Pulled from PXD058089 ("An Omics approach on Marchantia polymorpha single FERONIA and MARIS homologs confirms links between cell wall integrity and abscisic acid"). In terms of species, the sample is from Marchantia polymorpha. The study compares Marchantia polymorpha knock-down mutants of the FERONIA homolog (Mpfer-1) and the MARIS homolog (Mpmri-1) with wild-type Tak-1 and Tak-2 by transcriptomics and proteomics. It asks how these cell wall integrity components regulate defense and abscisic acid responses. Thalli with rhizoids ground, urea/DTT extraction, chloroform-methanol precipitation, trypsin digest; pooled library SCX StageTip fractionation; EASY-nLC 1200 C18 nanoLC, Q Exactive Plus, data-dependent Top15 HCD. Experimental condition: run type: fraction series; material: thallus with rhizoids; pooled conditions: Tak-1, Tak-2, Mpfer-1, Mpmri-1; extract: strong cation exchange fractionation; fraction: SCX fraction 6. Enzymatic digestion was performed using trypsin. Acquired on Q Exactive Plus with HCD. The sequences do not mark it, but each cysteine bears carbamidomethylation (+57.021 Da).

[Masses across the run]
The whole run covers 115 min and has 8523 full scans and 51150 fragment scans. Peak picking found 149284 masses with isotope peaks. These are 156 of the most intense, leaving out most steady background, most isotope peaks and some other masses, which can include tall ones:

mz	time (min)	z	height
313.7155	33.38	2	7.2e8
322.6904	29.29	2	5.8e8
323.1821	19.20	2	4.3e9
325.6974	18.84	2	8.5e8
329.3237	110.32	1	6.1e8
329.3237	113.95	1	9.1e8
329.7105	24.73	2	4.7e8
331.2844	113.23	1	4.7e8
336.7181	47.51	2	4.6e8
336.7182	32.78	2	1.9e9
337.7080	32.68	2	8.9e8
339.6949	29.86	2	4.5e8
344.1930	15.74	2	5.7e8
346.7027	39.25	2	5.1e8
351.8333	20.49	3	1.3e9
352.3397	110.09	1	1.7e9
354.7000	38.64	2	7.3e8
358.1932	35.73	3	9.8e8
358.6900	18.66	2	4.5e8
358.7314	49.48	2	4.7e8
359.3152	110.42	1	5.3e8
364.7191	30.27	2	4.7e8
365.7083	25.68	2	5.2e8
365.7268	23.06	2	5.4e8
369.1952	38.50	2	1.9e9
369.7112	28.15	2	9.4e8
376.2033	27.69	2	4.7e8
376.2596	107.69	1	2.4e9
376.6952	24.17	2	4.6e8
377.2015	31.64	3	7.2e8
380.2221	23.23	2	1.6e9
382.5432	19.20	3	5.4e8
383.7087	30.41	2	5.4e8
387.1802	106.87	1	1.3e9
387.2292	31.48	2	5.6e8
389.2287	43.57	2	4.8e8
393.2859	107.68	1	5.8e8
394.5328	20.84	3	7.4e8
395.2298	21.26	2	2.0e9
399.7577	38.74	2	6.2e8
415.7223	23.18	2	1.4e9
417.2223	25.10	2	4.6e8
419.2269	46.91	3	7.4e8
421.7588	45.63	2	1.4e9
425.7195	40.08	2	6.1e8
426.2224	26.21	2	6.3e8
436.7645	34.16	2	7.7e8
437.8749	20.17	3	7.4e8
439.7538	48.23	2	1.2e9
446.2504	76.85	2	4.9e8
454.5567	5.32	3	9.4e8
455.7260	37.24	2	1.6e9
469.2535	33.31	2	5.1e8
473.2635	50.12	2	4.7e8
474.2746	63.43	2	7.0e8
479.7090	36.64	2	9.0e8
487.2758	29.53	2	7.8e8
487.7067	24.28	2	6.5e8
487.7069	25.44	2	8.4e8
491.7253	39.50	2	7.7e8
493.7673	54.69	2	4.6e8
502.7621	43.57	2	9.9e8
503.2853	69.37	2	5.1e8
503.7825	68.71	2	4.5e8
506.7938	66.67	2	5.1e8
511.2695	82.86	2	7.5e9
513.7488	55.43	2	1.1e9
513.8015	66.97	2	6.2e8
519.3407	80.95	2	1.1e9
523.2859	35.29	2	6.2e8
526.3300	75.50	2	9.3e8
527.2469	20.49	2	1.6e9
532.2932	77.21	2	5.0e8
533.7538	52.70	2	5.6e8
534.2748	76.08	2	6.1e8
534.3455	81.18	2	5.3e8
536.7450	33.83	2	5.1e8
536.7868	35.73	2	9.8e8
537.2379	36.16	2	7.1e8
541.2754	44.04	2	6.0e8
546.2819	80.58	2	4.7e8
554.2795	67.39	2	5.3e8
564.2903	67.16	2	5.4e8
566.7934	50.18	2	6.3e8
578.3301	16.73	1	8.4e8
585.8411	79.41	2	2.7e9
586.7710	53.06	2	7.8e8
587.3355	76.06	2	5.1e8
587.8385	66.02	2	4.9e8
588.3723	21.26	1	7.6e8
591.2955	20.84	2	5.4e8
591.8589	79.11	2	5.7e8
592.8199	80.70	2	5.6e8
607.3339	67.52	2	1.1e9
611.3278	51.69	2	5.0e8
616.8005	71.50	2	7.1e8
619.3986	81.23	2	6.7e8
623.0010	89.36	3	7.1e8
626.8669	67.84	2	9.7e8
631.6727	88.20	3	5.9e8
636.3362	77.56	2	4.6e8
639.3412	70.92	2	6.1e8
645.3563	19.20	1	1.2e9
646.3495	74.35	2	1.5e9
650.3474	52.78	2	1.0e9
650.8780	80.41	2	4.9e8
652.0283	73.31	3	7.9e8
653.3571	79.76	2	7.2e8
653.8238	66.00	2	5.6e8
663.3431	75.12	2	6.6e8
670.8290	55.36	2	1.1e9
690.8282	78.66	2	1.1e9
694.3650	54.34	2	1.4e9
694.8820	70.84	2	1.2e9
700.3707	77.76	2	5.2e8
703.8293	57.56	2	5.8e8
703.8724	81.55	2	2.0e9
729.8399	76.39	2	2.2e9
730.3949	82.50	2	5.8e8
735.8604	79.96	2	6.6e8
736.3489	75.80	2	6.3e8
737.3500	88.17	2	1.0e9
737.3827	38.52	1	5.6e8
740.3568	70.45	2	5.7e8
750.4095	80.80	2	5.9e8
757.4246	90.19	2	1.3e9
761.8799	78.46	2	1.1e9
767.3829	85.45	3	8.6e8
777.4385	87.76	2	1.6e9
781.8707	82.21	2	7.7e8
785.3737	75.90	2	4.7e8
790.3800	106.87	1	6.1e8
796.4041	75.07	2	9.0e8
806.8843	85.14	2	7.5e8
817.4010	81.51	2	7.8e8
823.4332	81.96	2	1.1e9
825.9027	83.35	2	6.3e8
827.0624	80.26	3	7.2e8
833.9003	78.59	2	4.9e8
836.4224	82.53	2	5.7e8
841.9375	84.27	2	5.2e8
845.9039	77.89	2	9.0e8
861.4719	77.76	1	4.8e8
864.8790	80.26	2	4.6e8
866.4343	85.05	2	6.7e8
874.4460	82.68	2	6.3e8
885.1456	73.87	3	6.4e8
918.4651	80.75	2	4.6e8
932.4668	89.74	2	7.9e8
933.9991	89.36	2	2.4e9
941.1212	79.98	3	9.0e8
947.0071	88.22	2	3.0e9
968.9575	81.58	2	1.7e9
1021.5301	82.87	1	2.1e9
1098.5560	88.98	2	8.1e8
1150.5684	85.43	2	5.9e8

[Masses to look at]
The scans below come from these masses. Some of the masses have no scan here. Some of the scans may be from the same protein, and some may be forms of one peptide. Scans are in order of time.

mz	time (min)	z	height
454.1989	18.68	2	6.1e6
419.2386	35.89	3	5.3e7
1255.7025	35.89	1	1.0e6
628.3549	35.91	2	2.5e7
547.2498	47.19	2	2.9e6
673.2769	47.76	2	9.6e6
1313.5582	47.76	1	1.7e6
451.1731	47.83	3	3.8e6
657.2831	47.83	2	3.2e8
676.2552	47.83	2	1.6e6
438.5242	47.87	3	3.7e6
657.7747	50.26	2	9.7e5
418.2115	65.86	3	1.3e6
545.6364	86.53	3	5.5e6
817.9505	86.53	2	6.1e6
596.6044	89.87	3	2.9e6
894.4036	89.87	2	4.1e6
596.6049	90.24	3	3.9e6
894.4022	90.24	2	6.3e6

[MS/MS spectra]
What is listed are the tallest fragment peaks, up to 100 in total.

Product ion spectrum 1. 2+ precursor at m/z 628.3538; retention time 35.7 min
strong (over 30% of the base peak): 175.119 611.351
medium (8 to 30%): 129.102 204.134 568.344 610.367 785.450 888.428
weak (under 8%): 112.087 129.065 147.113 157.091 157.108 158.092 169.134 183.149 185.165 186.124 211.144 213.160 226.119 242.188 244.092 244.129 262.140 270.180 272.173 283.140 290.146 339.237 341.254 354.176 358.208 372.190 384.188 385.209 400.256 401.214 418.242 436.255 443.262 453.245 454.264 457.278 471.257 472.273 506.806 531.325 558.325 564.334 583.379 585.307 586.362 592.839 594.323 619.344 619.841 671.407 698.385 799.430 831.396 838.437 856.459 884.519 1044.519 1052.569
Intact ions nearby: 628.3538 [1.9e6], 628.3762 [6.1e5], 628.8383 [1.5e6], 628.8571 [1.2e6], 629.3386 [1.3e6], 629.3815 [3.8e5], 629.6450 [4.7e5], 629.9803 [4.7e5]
Labelled peaks: 147.113: y1, 204.134: y2, 400.256: y4, 457.278: y5, 558.325: y6, 671.407: y7, 785.450: y8, 884.519: y9, 506.806: y10++, 564.334: y11++, 592.839: y12++, 129.065: b2, 244.092: b3, 372.190: b4, 471.257: b5, 585.307: b6, 698.385: b7, 799.430: b8, 856.459: b9, 1052.569: b11, 129.102: y1-H2O, 186.124: y2-H2O, 354.176: b4-H2O, 453.245: b5-H2O, 838.437: b9-H2O, 443.262: a5, 619.344: parent-H2O++, 619.841: parent-NH3++
Proposed sequence: AGDKVNLTGPVGK
ID confidence: 99%
Protein: Ferredoxin--NADP reductase, chloroplastic (AXG93_3612s1120, A0A176WBD1)

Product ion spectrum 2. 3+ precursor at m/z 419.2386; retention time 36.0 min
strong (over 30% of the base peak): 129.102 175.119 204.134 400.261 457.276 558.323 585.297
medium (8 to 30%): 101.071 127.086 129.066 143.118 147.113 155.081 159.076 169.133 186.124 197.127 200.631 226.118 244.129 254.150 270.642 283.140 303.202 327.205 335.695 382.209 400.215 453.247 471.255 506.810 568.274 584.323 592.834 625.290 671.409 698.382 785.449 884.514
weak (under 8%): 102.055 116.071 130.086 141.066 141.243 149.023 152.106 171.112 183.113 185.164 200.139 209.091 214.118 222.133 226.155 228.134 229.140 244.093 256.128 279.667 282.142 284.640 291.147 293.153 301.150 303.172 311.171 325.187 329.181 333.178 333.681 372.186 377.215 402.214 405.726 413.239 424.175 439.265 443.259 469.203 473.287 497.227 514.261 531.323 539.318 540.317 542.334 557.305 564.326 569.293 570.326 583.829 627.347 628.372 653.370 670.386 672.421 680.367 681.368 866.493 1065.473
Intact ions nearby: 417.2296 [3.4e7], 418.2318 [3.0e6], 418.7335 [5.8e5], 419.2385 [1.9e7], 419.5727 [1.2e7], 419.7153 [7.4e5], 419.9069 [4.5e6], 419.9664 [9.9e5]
Same neutral mass as scan 1, at another charge and at about the same time. Shared peaks include scan 1's y5, y6, y7, y8, y9, y10++, y11++ and y12++.
Labelled peaks: 147.113: y1, 204.134: y2, 303.202: y3, 152.106: y3++, 200.631: y4++, 457.276: y5, 229.140: y5++, 558.323: y6, 279.667: y6++, 671.409: y7, 785.449: y8, 884.514: y9, 506.810: y10++, 564.326: y11++, 592.834: y12++, 129.066: b2, 244.093: b3, 372.186: b4, 471.255: b5, 585.297: b6, 293.153: b6++, 698.382: b7, 400.215: b8++, 129.102: y1-H2O, 130.086: y1-NH3, 186.124: y2-H2O, 540.317: y6-H2O, 327.205: y7-H2O++, 583.829: y12-H2O++, 584.323: y12-NH3++, 453.247: b5-H2O, 568.274: b6-NH3, 284.640: b6-NH3++, 680.367: b7-H2O, 101.071: a2, 443.259: a5, 557.305: a6, 670.386: a7, 127.086: internal-GP-CO, 141.066: internal-TG-H2O, 155.081: internal-GP, 159.076: internal-TG, 169.133: internal-PV-CO, 197.127: internal-PV, 200.139: internal-NL-CO, 214.118: internal-VN, 228.134: internal-NL, 244.129: internal-DK, 254.150: internal-GPV, 256.128: internal-TGP, 301.150: internal-GDK, 311.171: internal-GPVG, 329.181: internal-NLT
Proposed sequence: AGDKVNLTGPVGK
ID confidence: 99%
Protein: Ferredoxin--NADP reductase, chloroplastic (AXG93_3612s1120, A0A176WBD1)

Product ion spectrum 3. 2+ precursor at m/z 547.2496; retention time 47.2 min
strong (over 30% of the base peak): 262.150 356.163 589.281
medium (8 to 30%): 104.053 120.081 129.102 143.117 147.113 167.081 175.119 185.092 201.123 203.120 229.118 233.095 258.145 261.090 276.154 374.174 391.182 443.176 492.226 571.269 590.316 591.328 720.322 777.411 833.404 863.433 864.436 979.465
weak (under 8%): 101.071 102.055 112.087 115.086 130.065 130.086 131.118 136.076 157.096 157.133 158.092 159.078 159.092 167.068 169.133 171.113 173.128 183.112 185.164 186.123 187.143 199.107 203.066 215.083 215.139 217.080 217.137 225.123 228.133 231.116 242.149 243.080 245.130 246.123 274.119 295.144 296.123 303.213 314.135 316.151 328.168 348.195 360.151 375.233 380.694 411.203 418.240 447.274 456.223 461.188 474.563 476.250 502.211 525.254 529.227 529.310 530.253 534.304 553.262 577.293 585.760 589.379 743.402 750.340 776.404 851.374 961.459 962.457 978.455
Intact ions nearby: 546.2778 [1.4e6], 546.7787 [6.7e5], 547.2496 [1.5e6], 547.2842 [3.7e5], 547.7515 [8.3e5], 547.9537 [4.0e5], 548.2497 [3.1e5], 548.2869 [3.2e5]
Labelled peaks: 147.113: y1, 276.154: y2, 391.182: y3, 492.226: y4, 589.281: y5, 295.144: y5++, 720.322: y6, 833.404: y7, 261.090: b2, 374.174: b3, 129.102: y1-H2O, 130.086: y1-NH3, 258.145: y2-H2O, 571.269: y5-H2O, 243.080: b2-H2O, 356.163: b3-H2O, 102.055: a1, 233.095: a2, 171.113: internal-PT-CO, 199.107: internal-PT, 217.080: internal-TD, 217.137: internal-ML-CO, 245.130: internal-ML, 296.123: internal-PTD-H2O, 314.135: internal-PTD, 443.176: internal-PTDE, 104.053: Imm-M
Proposed sequence: EMLMPTDEK
ID confidence: 99%
Protein: Ferredoxin--NADP reductase, chloroplastic (AXG93_3612s1120, A0A176WBD1)

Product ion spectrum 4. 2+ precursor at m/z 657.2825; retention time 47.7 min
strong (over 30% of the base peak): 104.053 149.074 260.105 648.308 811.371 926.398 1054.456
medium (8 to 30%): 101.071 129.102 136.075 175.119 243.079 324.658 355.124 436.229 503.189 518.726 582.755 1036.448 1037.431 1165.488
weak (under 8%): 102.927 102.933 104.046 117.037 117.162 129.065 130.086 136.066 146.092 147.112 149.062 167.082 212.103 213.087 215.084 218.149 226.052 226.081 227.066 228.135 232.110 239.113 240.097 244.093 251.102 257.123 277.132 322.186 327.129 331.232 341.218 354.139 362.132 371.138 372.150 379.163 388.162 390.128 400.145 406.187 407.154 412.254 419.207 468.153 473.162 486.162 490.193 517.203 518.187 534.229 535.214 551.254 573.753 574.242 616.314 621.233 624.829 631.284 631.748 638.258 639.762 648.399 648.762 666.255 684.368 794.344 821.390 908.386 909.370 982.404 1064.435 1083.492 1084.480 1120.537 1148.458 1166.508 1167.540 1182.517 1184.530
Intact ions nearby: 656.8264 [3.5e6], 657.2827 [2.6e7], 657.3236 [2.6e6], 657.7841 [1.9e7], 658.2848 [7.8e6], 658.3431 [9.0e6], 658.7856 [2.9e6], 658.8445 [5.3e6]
Labelled peaks: 175.119: y1, 322.186: y2, 436.229: y3, 551.254: y4, 648.308: y5, 324.658: y5++, 811.371: y6, 406.187: y6++, 926.398: y7, 1054.456: y8, 1182.517: y9, 260.105: b2, 388.162: b3, 503.189: b4, 666.255: b5, 419.207: y3-NH3, 534.229: y4-NH3, 631.284: y5-NH3, 794.344: y6-NH3, 908.386: y7-H2O, 909.370: y7-NH3, 1036.448: y8-H2O, 1037.431: y8-NH3, 518.726: y8-H2O++, 1165.488: y9-NH3, 582.755: y9-H2O++, 243.079: b2-NH3, 371.138: b3-NH3, 486.162: b4-NH3, 232.110: a2, 638.258: a5, 648.762: parent-NH3++, 213.087: internal-PD, 244.093: internal-QD, 257.123: internal-QQ, 327.129: internal-PDN, 372.150: internal-QQD, 407.154: internal-QDY, 490.193: internal-YPDN, 535.214: internal-QQDY, 101.071: Imm-Q, 104.053: Imm-M, 136.075: Imm-Y
Proposed sequence: MQQDYPDNFR
ID confidence: 99%
Protein: Ferredoxin--NADP reductase, chloroplastic (AXG93_3612s1120, A0A176WBD1)

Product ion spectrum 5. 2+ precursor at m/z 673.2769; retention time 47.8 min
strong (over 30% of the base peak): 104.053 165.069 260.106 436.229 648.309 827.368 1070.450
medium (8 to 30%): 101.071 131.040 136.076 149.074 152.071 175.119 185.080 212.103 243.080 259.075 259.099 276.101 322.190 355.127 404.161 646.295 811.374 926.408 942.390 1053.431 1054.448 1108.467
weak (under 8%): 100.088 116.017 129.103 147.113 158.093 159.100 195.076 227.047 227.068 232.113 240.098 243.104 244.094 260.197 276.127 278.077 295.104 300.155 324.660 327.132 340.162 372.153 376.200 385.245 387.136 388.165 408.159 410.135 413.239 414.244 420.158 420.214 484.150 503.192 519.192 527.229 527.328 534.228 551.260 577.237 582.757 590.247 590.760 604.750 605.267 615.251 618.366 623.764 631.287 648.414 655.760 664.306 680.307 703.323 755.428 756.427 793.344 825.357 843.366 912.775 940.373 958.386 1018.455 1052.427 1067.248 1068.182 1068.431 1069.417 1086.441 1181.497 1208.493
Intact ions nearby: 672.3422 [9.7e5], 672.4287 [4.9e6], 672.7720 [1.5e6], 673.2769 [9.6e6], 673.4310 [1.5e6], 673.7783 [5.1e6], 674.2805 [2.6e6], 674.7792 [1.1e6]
Labelled peaks: 175.119: y1, 322.190: y2, 436.229: y3, 551.260: y4, 664.306: y5, 827.368: y6, 942.390: y7, 1070.450: y8, 276.101: b2, 404.161: b3, 519.192: b4, 158.093: y1-NH3, 534.228: y4-NH3, 646.295: y5-H2O, 1052.427: y8-H2O, 1053.431: y8-NH3, 1181.497: y9-NH3, 590.760: y9-H2O++, 212.103: b2-CH4SO, 259.075: b2-NH3, 340.162: b3-CH4SO, 387.136: b3-NH3, 372.153: internal-QQD, 101.071: Imm-Q, 104.053: Imm-M, 136.076: Imm-Y
Proposed sequence: M[Oxidation]QQDYP[Oxidation]DNFR
ID confidence: 30%
Protein: Ferredoxin--NADP reductase, chloroplastic (AXG93_3612s1120, A0A176WBD1), if the peptide is right

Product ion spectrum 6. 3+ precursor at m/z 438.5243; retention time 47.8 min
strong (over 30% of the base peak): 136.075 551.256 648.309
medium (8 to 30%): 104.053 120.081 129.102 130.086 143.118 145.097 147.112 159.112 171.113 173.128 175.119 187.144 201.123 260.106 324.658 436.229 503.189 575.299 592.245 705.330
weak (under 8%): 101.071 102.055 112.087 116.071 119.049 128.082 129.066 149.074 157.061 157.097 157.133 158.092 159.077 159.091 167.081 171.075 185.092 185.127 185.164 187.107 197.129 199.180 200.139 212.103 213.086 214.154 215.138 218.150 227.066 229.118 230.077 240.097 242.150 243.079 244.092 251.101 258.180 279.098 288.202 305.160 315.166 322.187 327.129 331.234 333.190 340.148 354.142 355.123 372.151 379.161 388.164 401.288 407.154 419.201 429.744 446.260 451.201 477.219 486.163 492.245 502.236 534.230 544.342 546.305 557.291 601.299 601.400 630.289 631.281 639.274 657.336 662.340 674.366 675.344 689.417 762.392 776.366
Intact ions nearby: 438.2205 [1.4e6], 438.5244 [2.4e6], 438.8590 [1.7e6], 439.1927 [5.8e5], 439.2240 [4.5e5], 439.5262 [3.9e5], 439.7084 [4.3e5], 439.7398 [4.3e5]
Same neutral mass as scan 4, in a different charge state and at about the same time. Shared peaks include scan 4's b3, b4, y1, y2, y3, y4, y5 and y5++.
Labelled peaks: 175.119: y1, 322.187: y2, 436.229: y3, 551.256: y4, 648.309: y5, 324.658: y5++, 260.106: b2, 388.164: b3, 503.189: b4, 158.092: y1-NH3, 305.160: y2-NH3, 419.201: y3-NH3, 534.230: y4-NH3, 631.281: y5-NH3, 243.079: b2-NH3, 486.163: b4-NH3, 185.092: internal-PD-CO, 213.086: internal-PD, 230.077: internal-DN, 244.092: internal-QD, 251.101: internal-DY-CO, 279.098: internal-DY, 327.129: internal-PDN, 372.151: internal-QQD, 407.154: internal-QDY, 101.071: Imm-Q, 104.053: Imm-M, 112.087: Imm-R-NH3, 120.081: Imm-F, 136.075: Imm-Y
Proposed sequence: MQQDYPDNFR
ID confidence: 99%
Protein: Ferredoxin--NADP reductase, chloroplastic (AXG93_3612s1120, A0A176WBD1)

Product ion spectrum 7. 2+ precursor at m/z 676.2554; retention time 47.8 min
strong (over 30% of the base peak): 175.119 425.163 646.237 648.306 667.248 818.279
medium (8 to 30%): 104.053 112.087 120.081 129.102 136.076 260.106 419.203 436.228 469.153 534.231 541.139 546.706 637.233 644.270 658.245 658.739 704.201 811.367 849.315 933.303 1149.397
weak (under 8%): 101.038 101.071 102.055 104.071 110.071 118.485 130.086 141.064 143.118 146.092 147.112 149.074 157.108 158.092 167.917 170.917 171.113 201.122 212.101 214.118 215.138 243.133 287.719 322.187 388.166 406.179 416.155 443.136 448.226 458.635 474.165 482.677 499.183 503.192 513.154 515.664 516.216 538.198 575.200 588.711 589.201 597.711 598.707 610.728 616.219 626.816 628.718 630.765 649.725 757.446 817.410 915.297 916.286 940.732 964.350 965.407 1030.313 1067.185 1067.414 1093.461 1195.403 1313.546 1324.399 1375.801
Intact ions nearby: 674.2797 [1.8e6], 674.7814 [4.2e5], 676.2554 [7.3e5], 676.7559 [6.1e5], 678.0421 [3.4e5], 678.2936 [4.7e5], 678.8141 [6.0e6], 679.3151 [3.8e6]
Against scan 6, this peptide measures about 37.95 Da heavier. Shared peaks include scan 6's b2, b3, y1, y2, y3 and y5. Shifted by that mass: scan 6's b4 to 541.139.
Labelled peaks: 175.119: y1, 322.187: y2, 436.228: y3, 648.306: y5, 811.367: y6, 964.350: y7, 482.677: y7++, 546.706: y8++, 610.728: y9++, 260.106: b2, 388.166: b3, 541.139: b4, 704.201: b5, 916.286: b7, 1030.313: b8, 157.108: y1-H2O, 158.092: y1-NH3, 419.203: y3-NH3, 534.231: y4-NH3, 474.165: y7-NH3++, 538.198: y8-NH3++, 667.248: parent-H2O++, 101.071: Imm-Q, 104.053: Imm-M, 112.087: Imm-R-NH3, 120.081: Imm-F, 136.076: Imm-Y
Proposed sequence: MQQDYPDNFR with a calcium ion in place of two protons (+37.947 Da); the site is not settled
ID confidence: 90%
Protein: Ferredoxin--NADP reductase, chloroplastic (AXG93_3612s1120, A0A176WBD1)

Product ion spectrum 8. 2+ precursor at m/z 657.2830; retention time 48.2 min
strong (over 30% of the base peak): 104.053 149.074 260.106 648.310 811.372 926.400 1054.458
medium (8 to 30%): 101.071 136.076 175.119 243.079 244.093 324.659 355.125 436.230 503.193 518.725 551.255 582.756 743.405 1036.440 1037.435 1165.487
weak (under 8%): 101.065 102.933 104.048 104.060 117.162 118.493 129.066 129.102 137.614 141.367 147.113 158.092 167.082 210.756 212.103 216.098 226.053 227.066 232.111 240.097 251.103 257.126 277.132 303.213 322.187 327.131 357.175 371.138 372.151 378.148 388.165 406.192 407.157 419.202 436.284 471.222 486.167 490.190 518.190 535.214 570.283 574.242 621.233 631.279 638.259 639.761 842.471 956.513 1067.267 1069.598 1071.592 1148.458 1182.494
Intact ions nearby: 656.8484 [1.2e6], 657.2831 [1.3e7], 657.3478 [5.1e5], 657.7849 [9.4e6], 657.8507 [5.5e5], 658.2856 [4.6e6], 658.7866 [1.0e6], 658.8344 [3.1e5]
The same neutral mass as scan 6, in a different charge state and at about the same time. Shared peaks include scan 6's b3, b4, y1, y2, y3, y4, y5 and y5++.
Labelled peaks: 175.119: y1, 322.187: y2, 436.230: y3, 551.255: y4, 648.310: y5, 324.659: y5++, 811.372: y6, 406.192: y6++, 926.400: y7, 1054.458: y8, 260.106: b2, 388.165: b3, 503.193: b4, 158.092: y1-NH3, 419.202: y3-NH3, 631.279: y5-NH3, 1036.440: y8-H2O, 1037.435: y8-NH3, 518.725: y8-H2O++, 1165.487: y9-NH3, 582.756: y9-H2O++, 243.079: b2-NH3, 371.138: b3-NH3, 486.167: b4-NH3, 232.111: a2, 216.098: internal-QD-CO, 244.093: internal-QD, 257.126: internal-QQ, 327.131: internal-PDN, 372.151: internal-QQD, 407.157: internal-QDY, 490.190: internal-YPDN, 535.214: internal-QQDY, 101.071: Imm-Q, 104.053: Imm-M, 136.076: Imm-Y
Proposed sequence: MQQDYPDNFR
ID confidence: 99%
Protein: Ferredoxin--NADP reductase, chloroplastic (AXG93_3612s1120, A0A176WBD1)

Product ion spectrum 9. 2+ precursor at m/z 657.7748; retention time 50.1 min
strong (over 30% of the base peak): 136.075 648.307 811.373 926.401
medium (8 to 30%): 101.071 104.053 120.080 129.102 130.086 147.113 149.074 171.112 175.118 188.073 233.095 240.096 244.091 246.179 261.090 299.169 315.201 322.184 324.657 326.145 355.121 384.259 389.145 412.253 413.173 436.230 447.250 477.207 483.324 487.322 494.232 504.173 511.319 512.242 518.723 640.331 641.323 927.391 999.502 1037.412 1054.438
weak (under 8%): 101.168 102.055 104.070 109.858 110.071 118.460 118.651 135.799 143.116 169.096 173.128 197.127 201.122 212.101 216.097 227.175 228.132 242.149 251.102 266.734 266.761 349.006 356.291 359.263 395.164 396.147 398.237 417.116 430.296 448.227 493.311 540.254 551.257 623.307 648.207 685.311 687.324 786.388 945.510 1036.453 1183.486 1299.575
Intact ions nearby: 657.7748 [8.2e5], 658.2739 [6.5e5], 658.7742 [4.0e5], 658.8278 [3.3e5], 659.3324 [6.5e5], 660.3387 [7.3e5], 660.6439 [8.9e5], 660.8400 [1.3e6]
Against scan 8, the neutral mass is about 0.98 Da heavier. Shared peaks include that scan's y2, y3, y4, y5, y5++, y6, y7 and y8. Shifted by that mass: that scan's b2 to 261.090, b3 to 389.145, b4 to 504.173.
Labelled peaks: 175.118: y1, 322.184: y2, 436.230: y3, 551.257: y4, 648.307: y5, 324.657: y5++, 811.373: y6, 926.401: y7, 1054.438: y8, 1183.486: y9, 261.090: b2, 389.145: b3, 504.173: b4, 1036.453: y8-H2O, 1037.412: y8-NH3, 518.723: y8-H2O++, 233.095: a2, 216.097: internal-QD-CO, 244.091: internal-QD, 101.071: Imm-Q, 104.053: Imm-M, 120.080: Imm-F, 136.075: Imm-Y
Proposed sequence: MQ[Deamidated]QDYPDNFR
ID confidence: 98%
Protein: Ferredoxin--NADP reductase, chloroplastic (AXG93_3612s1120, A0A176WBD1)

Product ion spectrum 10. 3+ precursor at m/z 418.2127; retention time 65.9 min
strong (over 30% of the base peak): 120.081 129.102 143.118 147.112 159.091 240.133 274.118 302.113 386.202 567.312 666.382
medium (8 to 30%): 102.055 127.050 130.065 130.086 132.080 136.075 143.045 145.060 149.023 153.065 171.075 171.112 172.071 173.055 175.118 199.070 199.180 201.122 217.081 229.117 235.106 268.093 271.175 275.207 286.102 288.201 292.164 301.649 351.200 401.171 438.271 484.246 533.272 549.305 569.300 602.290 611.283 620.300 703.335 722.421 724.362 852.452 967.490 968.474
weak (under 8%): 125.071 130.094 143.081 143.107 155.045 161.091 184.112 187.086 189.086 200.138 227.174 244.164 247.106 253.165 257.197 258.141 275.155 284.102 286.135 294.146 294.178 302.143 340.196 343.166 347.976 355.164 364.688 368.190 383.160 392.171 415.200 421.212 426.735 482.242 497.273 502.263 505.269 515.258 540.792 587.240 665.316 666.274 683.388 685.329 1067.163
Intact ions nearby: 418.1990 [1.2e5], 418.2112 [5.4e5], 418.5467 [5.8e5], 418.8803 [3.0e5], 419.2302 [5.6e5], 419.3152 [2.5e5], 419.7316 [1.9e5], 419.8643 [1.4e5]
Labelled peaks: 147.112: y1, 275.207: y2, 438.271: y3, 567.312: y4, 666.382: y5, 852.452: y6, 426.735: y6++, 967.490: y7, 484.246: y7++, 540.792: y8++, 569.300: y9++, 173.055: b2, 286.135: b3, 401.171: b4, 587.240: b5, 129.102: y1-H2O, 130.086: y1-NH3, 257.197: y2-H2O, 549.305: y4-H2O, 275.155: y4-H2O++, 155.045: b2-H2O, 383.160: b4-H2O, 145.060: a2, 258.141: a3, 415.200: internal-IDW, 102.055: Imm-E, 136.075: Imm-Y, 159.091: Imm-W
Proposed sequence: DGIDWVEYKK
ID confidence: 99%
Protein: Ferredoxin--NADP reductase, chloroplastic (AXG93_3612s1120, A0A176WBD1)

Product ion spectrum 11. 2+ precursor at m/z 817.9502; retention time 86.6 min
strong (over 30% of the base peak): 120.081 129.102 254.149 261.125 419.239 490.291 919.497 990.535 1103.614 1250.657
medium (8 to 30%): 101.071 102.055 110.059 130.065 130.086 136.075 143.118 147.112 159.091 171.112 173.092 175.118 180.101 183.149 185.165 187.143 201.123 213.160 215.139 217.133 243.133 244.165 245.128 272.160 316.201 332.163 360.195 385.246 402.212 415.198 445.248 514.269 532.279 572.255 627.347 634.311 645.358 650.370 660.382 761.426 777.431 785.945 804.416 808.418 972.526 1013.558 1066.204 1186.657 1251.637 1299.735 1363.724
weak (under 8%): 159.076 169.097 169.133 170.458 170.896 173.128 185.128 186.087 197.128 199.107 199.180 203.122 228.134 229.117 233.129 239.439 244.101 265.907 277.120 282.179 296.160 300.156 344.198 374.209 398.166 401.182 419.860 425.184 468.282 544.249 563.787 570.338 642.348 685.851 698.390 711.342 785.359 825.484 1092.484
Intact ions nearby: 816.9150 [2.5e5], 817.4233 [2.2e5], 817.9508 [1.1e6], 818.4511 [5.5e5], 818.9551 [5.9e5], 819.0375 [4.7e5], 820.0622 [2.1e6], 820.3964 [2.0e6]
Labelled peaks: 175.118: y1, 419.239: y3, 660.382: y6, 761.426: y7, 919.497: y9, 990.535: y10, 1103.614: y11, 1250.657: y12, 1363.724: y13, 173.092: b2, 272.160: b3, 385.246: b4, 532.279: b5, 645.358: b6, 402.212: y3-NH3, 972.526: y10-H2O, 1186.657: y12-CH4SO, 1299.735: y13-CH4SO, 254.149: b3-H2O, 468.282: b5-CH4SO, 514.269: b5-H2O, 627.347: b6-H2O, 698.390: b7-H2O, 244.165: a3, 785.945: parent-CH4SO++, 143.118: internal-GI-CO, 159.076: internal-TG, 169.097: internal-AP, 171.112: internal-GI, 173.128: internal-TV-CO, 185.128: internal-LA, 185.165: internal-VI-CO, 201.123: internal-TV, 213.160: internal-VI, 217.133: internal-PF-CO, 233.129: internal-IM[Oxidation]-CO, 245.128: internal-PF, 261.125: internal-IM[Oxidation], 282.179: internal-IAP, 332.163: internal-M[Oxidation]LA, 360.195: internal-VIM[Oxidation], 374.209: internal-IM[Oxidation]L, 445.248: internal-IM[Oxidation]LA, 120.081: Imm-F
Proposed sequence: ATVIM[Oxidation]LATGTGIAPFR
ID confidence: 99%
Protein: Ferredoxin--NADP reductase, chloroplastic (AXG93_3612s1120, A0A176WBD1)

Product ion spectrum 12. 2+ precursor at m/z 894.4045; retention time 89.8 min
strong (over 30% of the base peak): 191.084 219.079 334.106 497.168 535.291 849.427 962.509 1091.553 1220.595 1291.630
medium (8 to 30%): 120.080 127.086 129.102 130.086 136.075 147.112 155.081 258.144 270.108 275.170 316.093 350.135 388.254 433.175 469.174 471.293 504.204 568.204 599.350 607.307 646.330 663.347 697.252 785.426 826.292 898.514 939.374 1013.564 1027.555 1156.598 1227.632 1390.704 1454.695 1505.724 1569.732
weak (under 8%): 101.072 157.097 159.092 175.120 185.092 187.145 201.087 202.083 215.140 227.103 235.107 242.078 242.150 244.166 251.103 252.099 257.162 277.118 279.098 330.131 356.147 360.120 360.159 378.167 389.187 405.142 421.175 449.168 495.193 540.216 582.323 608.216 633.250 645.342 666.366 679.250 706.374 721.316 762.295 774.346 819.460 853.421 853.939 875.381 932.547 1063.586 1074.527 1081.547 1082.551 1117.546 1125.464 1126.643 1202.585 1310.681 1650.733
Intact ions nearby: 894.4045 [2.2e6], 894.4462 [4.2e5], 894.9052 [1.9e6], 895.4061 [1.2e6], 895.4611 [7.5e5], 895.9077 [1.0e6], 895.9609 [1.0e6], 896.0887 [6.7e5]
Labelled peaks: 147.112: y1, 275.170: y2, 388.254: y3, 535.291: y4, 663.347: y5, 849.427: y6, 962.509: y7, 1091.553: y8, 1220.595: y9, 1291.630: y10, 1454.695: y11, 1569.732: y12, 219.079: b2, 334.106: b3, 497.168: b4, 568.204: b5, 697.252: b6, 826.292: b7, 939.374: b8, 1125.464: b9, 129.102: y1-H2O, 130.086: y1-NH3, 257.162: y2-H2O, 258.144: y2-NH3, 471.293: y4-CH4SO, 599.350: y5-CH4SO, 785.426: y6-CH4SO, 898.514: y7-CH4SO, 1027.555: y8-CH4SO, 1074.527: y8-NH3, 1156.598: y9-CH4SO, 1202.585: y9-H2O, 1227.632: y10-CH4SO, 1390.704: y11-CH4SO, 1505.724: y12-CH4SO, 155.081: b2-CH4SO, 270.108: b3-CH4SO, 316.093: b3-H2O, 504.204: b5-CH4SO, 633.250: b6-CH4SO, 762.295: b7-CH4SO, 875.381: b8-CH4SO, 191.084: a2, 469.174: a4, 201.087: internal-AE, 235.107: internal-YA, 242.150: internal-LQ, 251.103: internal-DY-CO, 279.098: internal-DY, 330.131: internal-AEE, 350.135: internal-ADY, 389.187: internal-QM[Oxidation]L, 101.072: Imm-Q, 136.075: Imm-Y, 159.092: Imm-W
Proposed sequence: M[Oxidation]ADYAEELWQM[Oxidation]LQK
ID confidence: 99%
Protein: Ferredoxin--NADP reductase, chloroplastic (AXG93_3612s1120, A0A176WBD1)

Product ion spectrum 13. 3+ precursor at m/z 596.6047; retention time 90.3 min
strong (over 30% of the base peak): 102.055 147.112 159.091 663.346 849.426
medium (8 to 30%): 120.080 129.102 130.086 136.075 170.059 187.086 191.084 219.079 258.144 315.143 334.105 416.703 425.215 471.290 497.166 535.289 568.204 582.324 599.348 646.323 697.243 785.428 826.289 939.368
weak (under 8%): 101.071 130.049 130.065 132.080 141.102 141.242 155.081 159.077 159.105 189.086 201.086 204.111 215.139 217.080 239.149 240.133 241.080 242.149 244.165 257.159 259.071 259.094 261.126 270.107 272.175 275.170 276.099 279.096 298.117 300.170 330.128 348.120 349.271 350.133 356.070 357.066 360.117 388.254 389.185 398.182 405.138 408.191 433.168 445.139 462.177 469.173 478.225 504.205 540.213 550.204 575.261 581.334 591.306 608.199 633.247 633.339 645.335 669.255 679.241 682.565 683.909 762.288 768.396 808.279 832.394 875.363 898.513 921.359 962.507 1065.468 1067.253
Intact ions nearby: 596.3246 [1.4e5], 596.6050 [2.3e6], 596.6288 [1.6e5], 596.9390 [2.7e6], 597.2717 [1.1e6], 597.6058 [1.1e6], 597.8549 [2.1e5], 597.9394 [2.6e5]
The same neutral mass as scan 12, at another charge. The peaks in common include that scan's b8, y1, y2, y3, y4, y5, y6 and y7.
Labelled peaks: 147.112: y1, 275.170: y2, 388.254: y3, 535.289: y4, 663.346: y5, 849.426: y6, 425.215: y6++, 962.507: y7, 646.323: y10++, 219.079: b2, 334.105: b3, 497.166: b4, 568.204: b5, 697.243: b6, 826.289: b7, 939.368: b8, 129.102: y1-H2O, 130.086: y1-NH3, 257.159: y2-H2O, 258.144: y2-NH3, 471.290: y4-CH4SO, 599.348: y5-CH4SO, 785.428: y6-CH4SO, 832.394: y6-NH3, 416.703: y6-NH3++, 898.513: y7-CH4SO, 155.081: b2-CH4SO, 270.107: b3-CH4SO, 433.168: b4-CH4SO, 504.205: b5-CH4SO, 633.247: b6-CH4SO, 679.241: b6-H2O, 762.288: b7-CH4SO, 808.279: b7-H2O, 921.359: b8-H2O, 191.084: a2, 469.173: a4, 540.213: a5, 669.255: a6, 201.086: internal-AE, 242.149: internal-LQ, 261.126: internal-M[Oxidation]L, 272.175: internal-LW-CO, 276.099: internal-QM[Oxidation], 279.096: internal-DY, 300.170: internal-LW, 315.143: internal-WQ, 330.128: internal-AEE, 350.133: internal-ADY, 389.185: internal-QM[Oxidation]L, 462.177: internal-WQM[Oxidation], 575.261: internal-LWQM[Oxidation], 101.071: Imm-Q, 102.055: Imm-E, 136.075: Imm-Y, 159.091: Imm-W
Proposed sequence: M[Oxidation]ADYAEELWQM[Oxidation]LQK
ID confidence: 99%
Protein: Ferredoxin--NADP reductase, chloroplastic (AXG93_3612s1120, A0A176WBD1)

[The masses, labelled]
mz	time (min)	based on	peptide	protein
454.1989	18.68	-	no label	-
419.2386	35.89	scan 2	AGDKVNLTGPVGK	Ferredoxin--NADP reductase, chloroplastic (A0A176WBD1)
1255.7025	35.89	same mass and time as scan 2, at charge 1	AGDKVNLTGPVGK	Ferredoxin--NADP reductase, chloroplastic (A0A176WBD1)
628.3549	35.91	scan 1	AGDKVNLTGPVGK	Ferredoxin--NADP reductase, chloroplastic (A0A176WBD1)
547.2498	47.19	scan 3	EMLMPTDEK	Ferredoxin--NADP reductase, chloroplastic (A0A176WBD1)
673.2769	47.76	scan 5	M[Oxidation]QQDYP[Oxidation]DNFR (only a guess)	Ferredoxin--NADP reductase, chloroplastic (A0A176WBD1), if the peptide is right
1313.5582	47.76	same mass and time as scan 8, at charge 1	MQQDYPDNFR	Ferredoxin--NADP reductase, chloroplastic (A0A176WBD1)
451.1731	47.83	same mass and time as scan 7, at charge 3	MQQDYPDNFR with a calcium ion in place of two protons (+37.947 Da); the site is not settled	Ferredoxin--NADP reductase, chloroplastic (A0A176WBD1)
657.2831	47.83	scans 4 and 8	MQQDYPDNFR	Ferredoxin--NADP reductase, chloroplastic (A0A176WBD1)
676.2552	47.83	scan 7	MQQDYPDNFR with a calcium ion in place of two protons (+37.947 Da) (unlocalised)	Ferredoxin--NADP reductase, chloroplastic (A0A176WBD1)
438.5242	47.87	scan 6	MQQDYPDNFR	Ferredoxin--NADP reductase, chloroplastic (A0A176WBD1)
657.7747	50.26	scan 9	MQ[Deamidated]QDYPDNFR	Ferredoxin--NADP reductase, chloroplastic (A0A176WBD1)
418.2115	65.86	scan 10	DGIDWVEYKK	Ferredoxin--NADP reductase, chloroplastic (A0A176WBD1)
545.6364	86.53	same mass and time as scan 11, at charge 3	ATVIM[Oxidation]LATGTGIAPFR	Ferredoxin--NADP reductase, chloroplastic (A0A176WBD1)
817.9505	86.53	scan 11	ATVIM[Oxidation]LATGTGIAPFR	Ferredoxin--NADP reductase, chloroplastic (A0A176WBD1)
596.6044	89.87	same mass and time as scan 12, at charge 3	M[Oxidation]ADYAEELWQM[Oxidation]LQK	Ferredoxin--NADP reductase, chloroplastic (A0A176WBD1)
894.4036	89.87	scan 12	M[Oxidation]ADYAEELWQM[Oxidation]LQK	Ferredoxin--NADP reductase, chloroplastic (A0A176WBD1)
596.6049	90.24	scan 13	M[Oxidation]ADYAEELWQM[Oxidation]LQK	Ferredoxin--NADP reductase, chloroplastic (A0A176WBD1)
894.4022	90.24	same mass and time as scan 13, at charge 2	M[Oxidation]ADYAEELWQM[Oxidation]LQK	Ferredoxin--NADP reductase, chloroplastic (A0A176WBD1)

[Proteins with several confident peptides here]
- Scans 1, 2, 3, 4, 6, 7, 8, 9, 10, 11, 12 and 13: 6 peptides of Ferredoxin--NADP reductase, chloroplastic (AXG93_3612s1120, A0A176WBD1). These scans cover residues 200-237, 278-287, 310-323 and 351-360 of its 373 residues. Scan 5 may belong here too.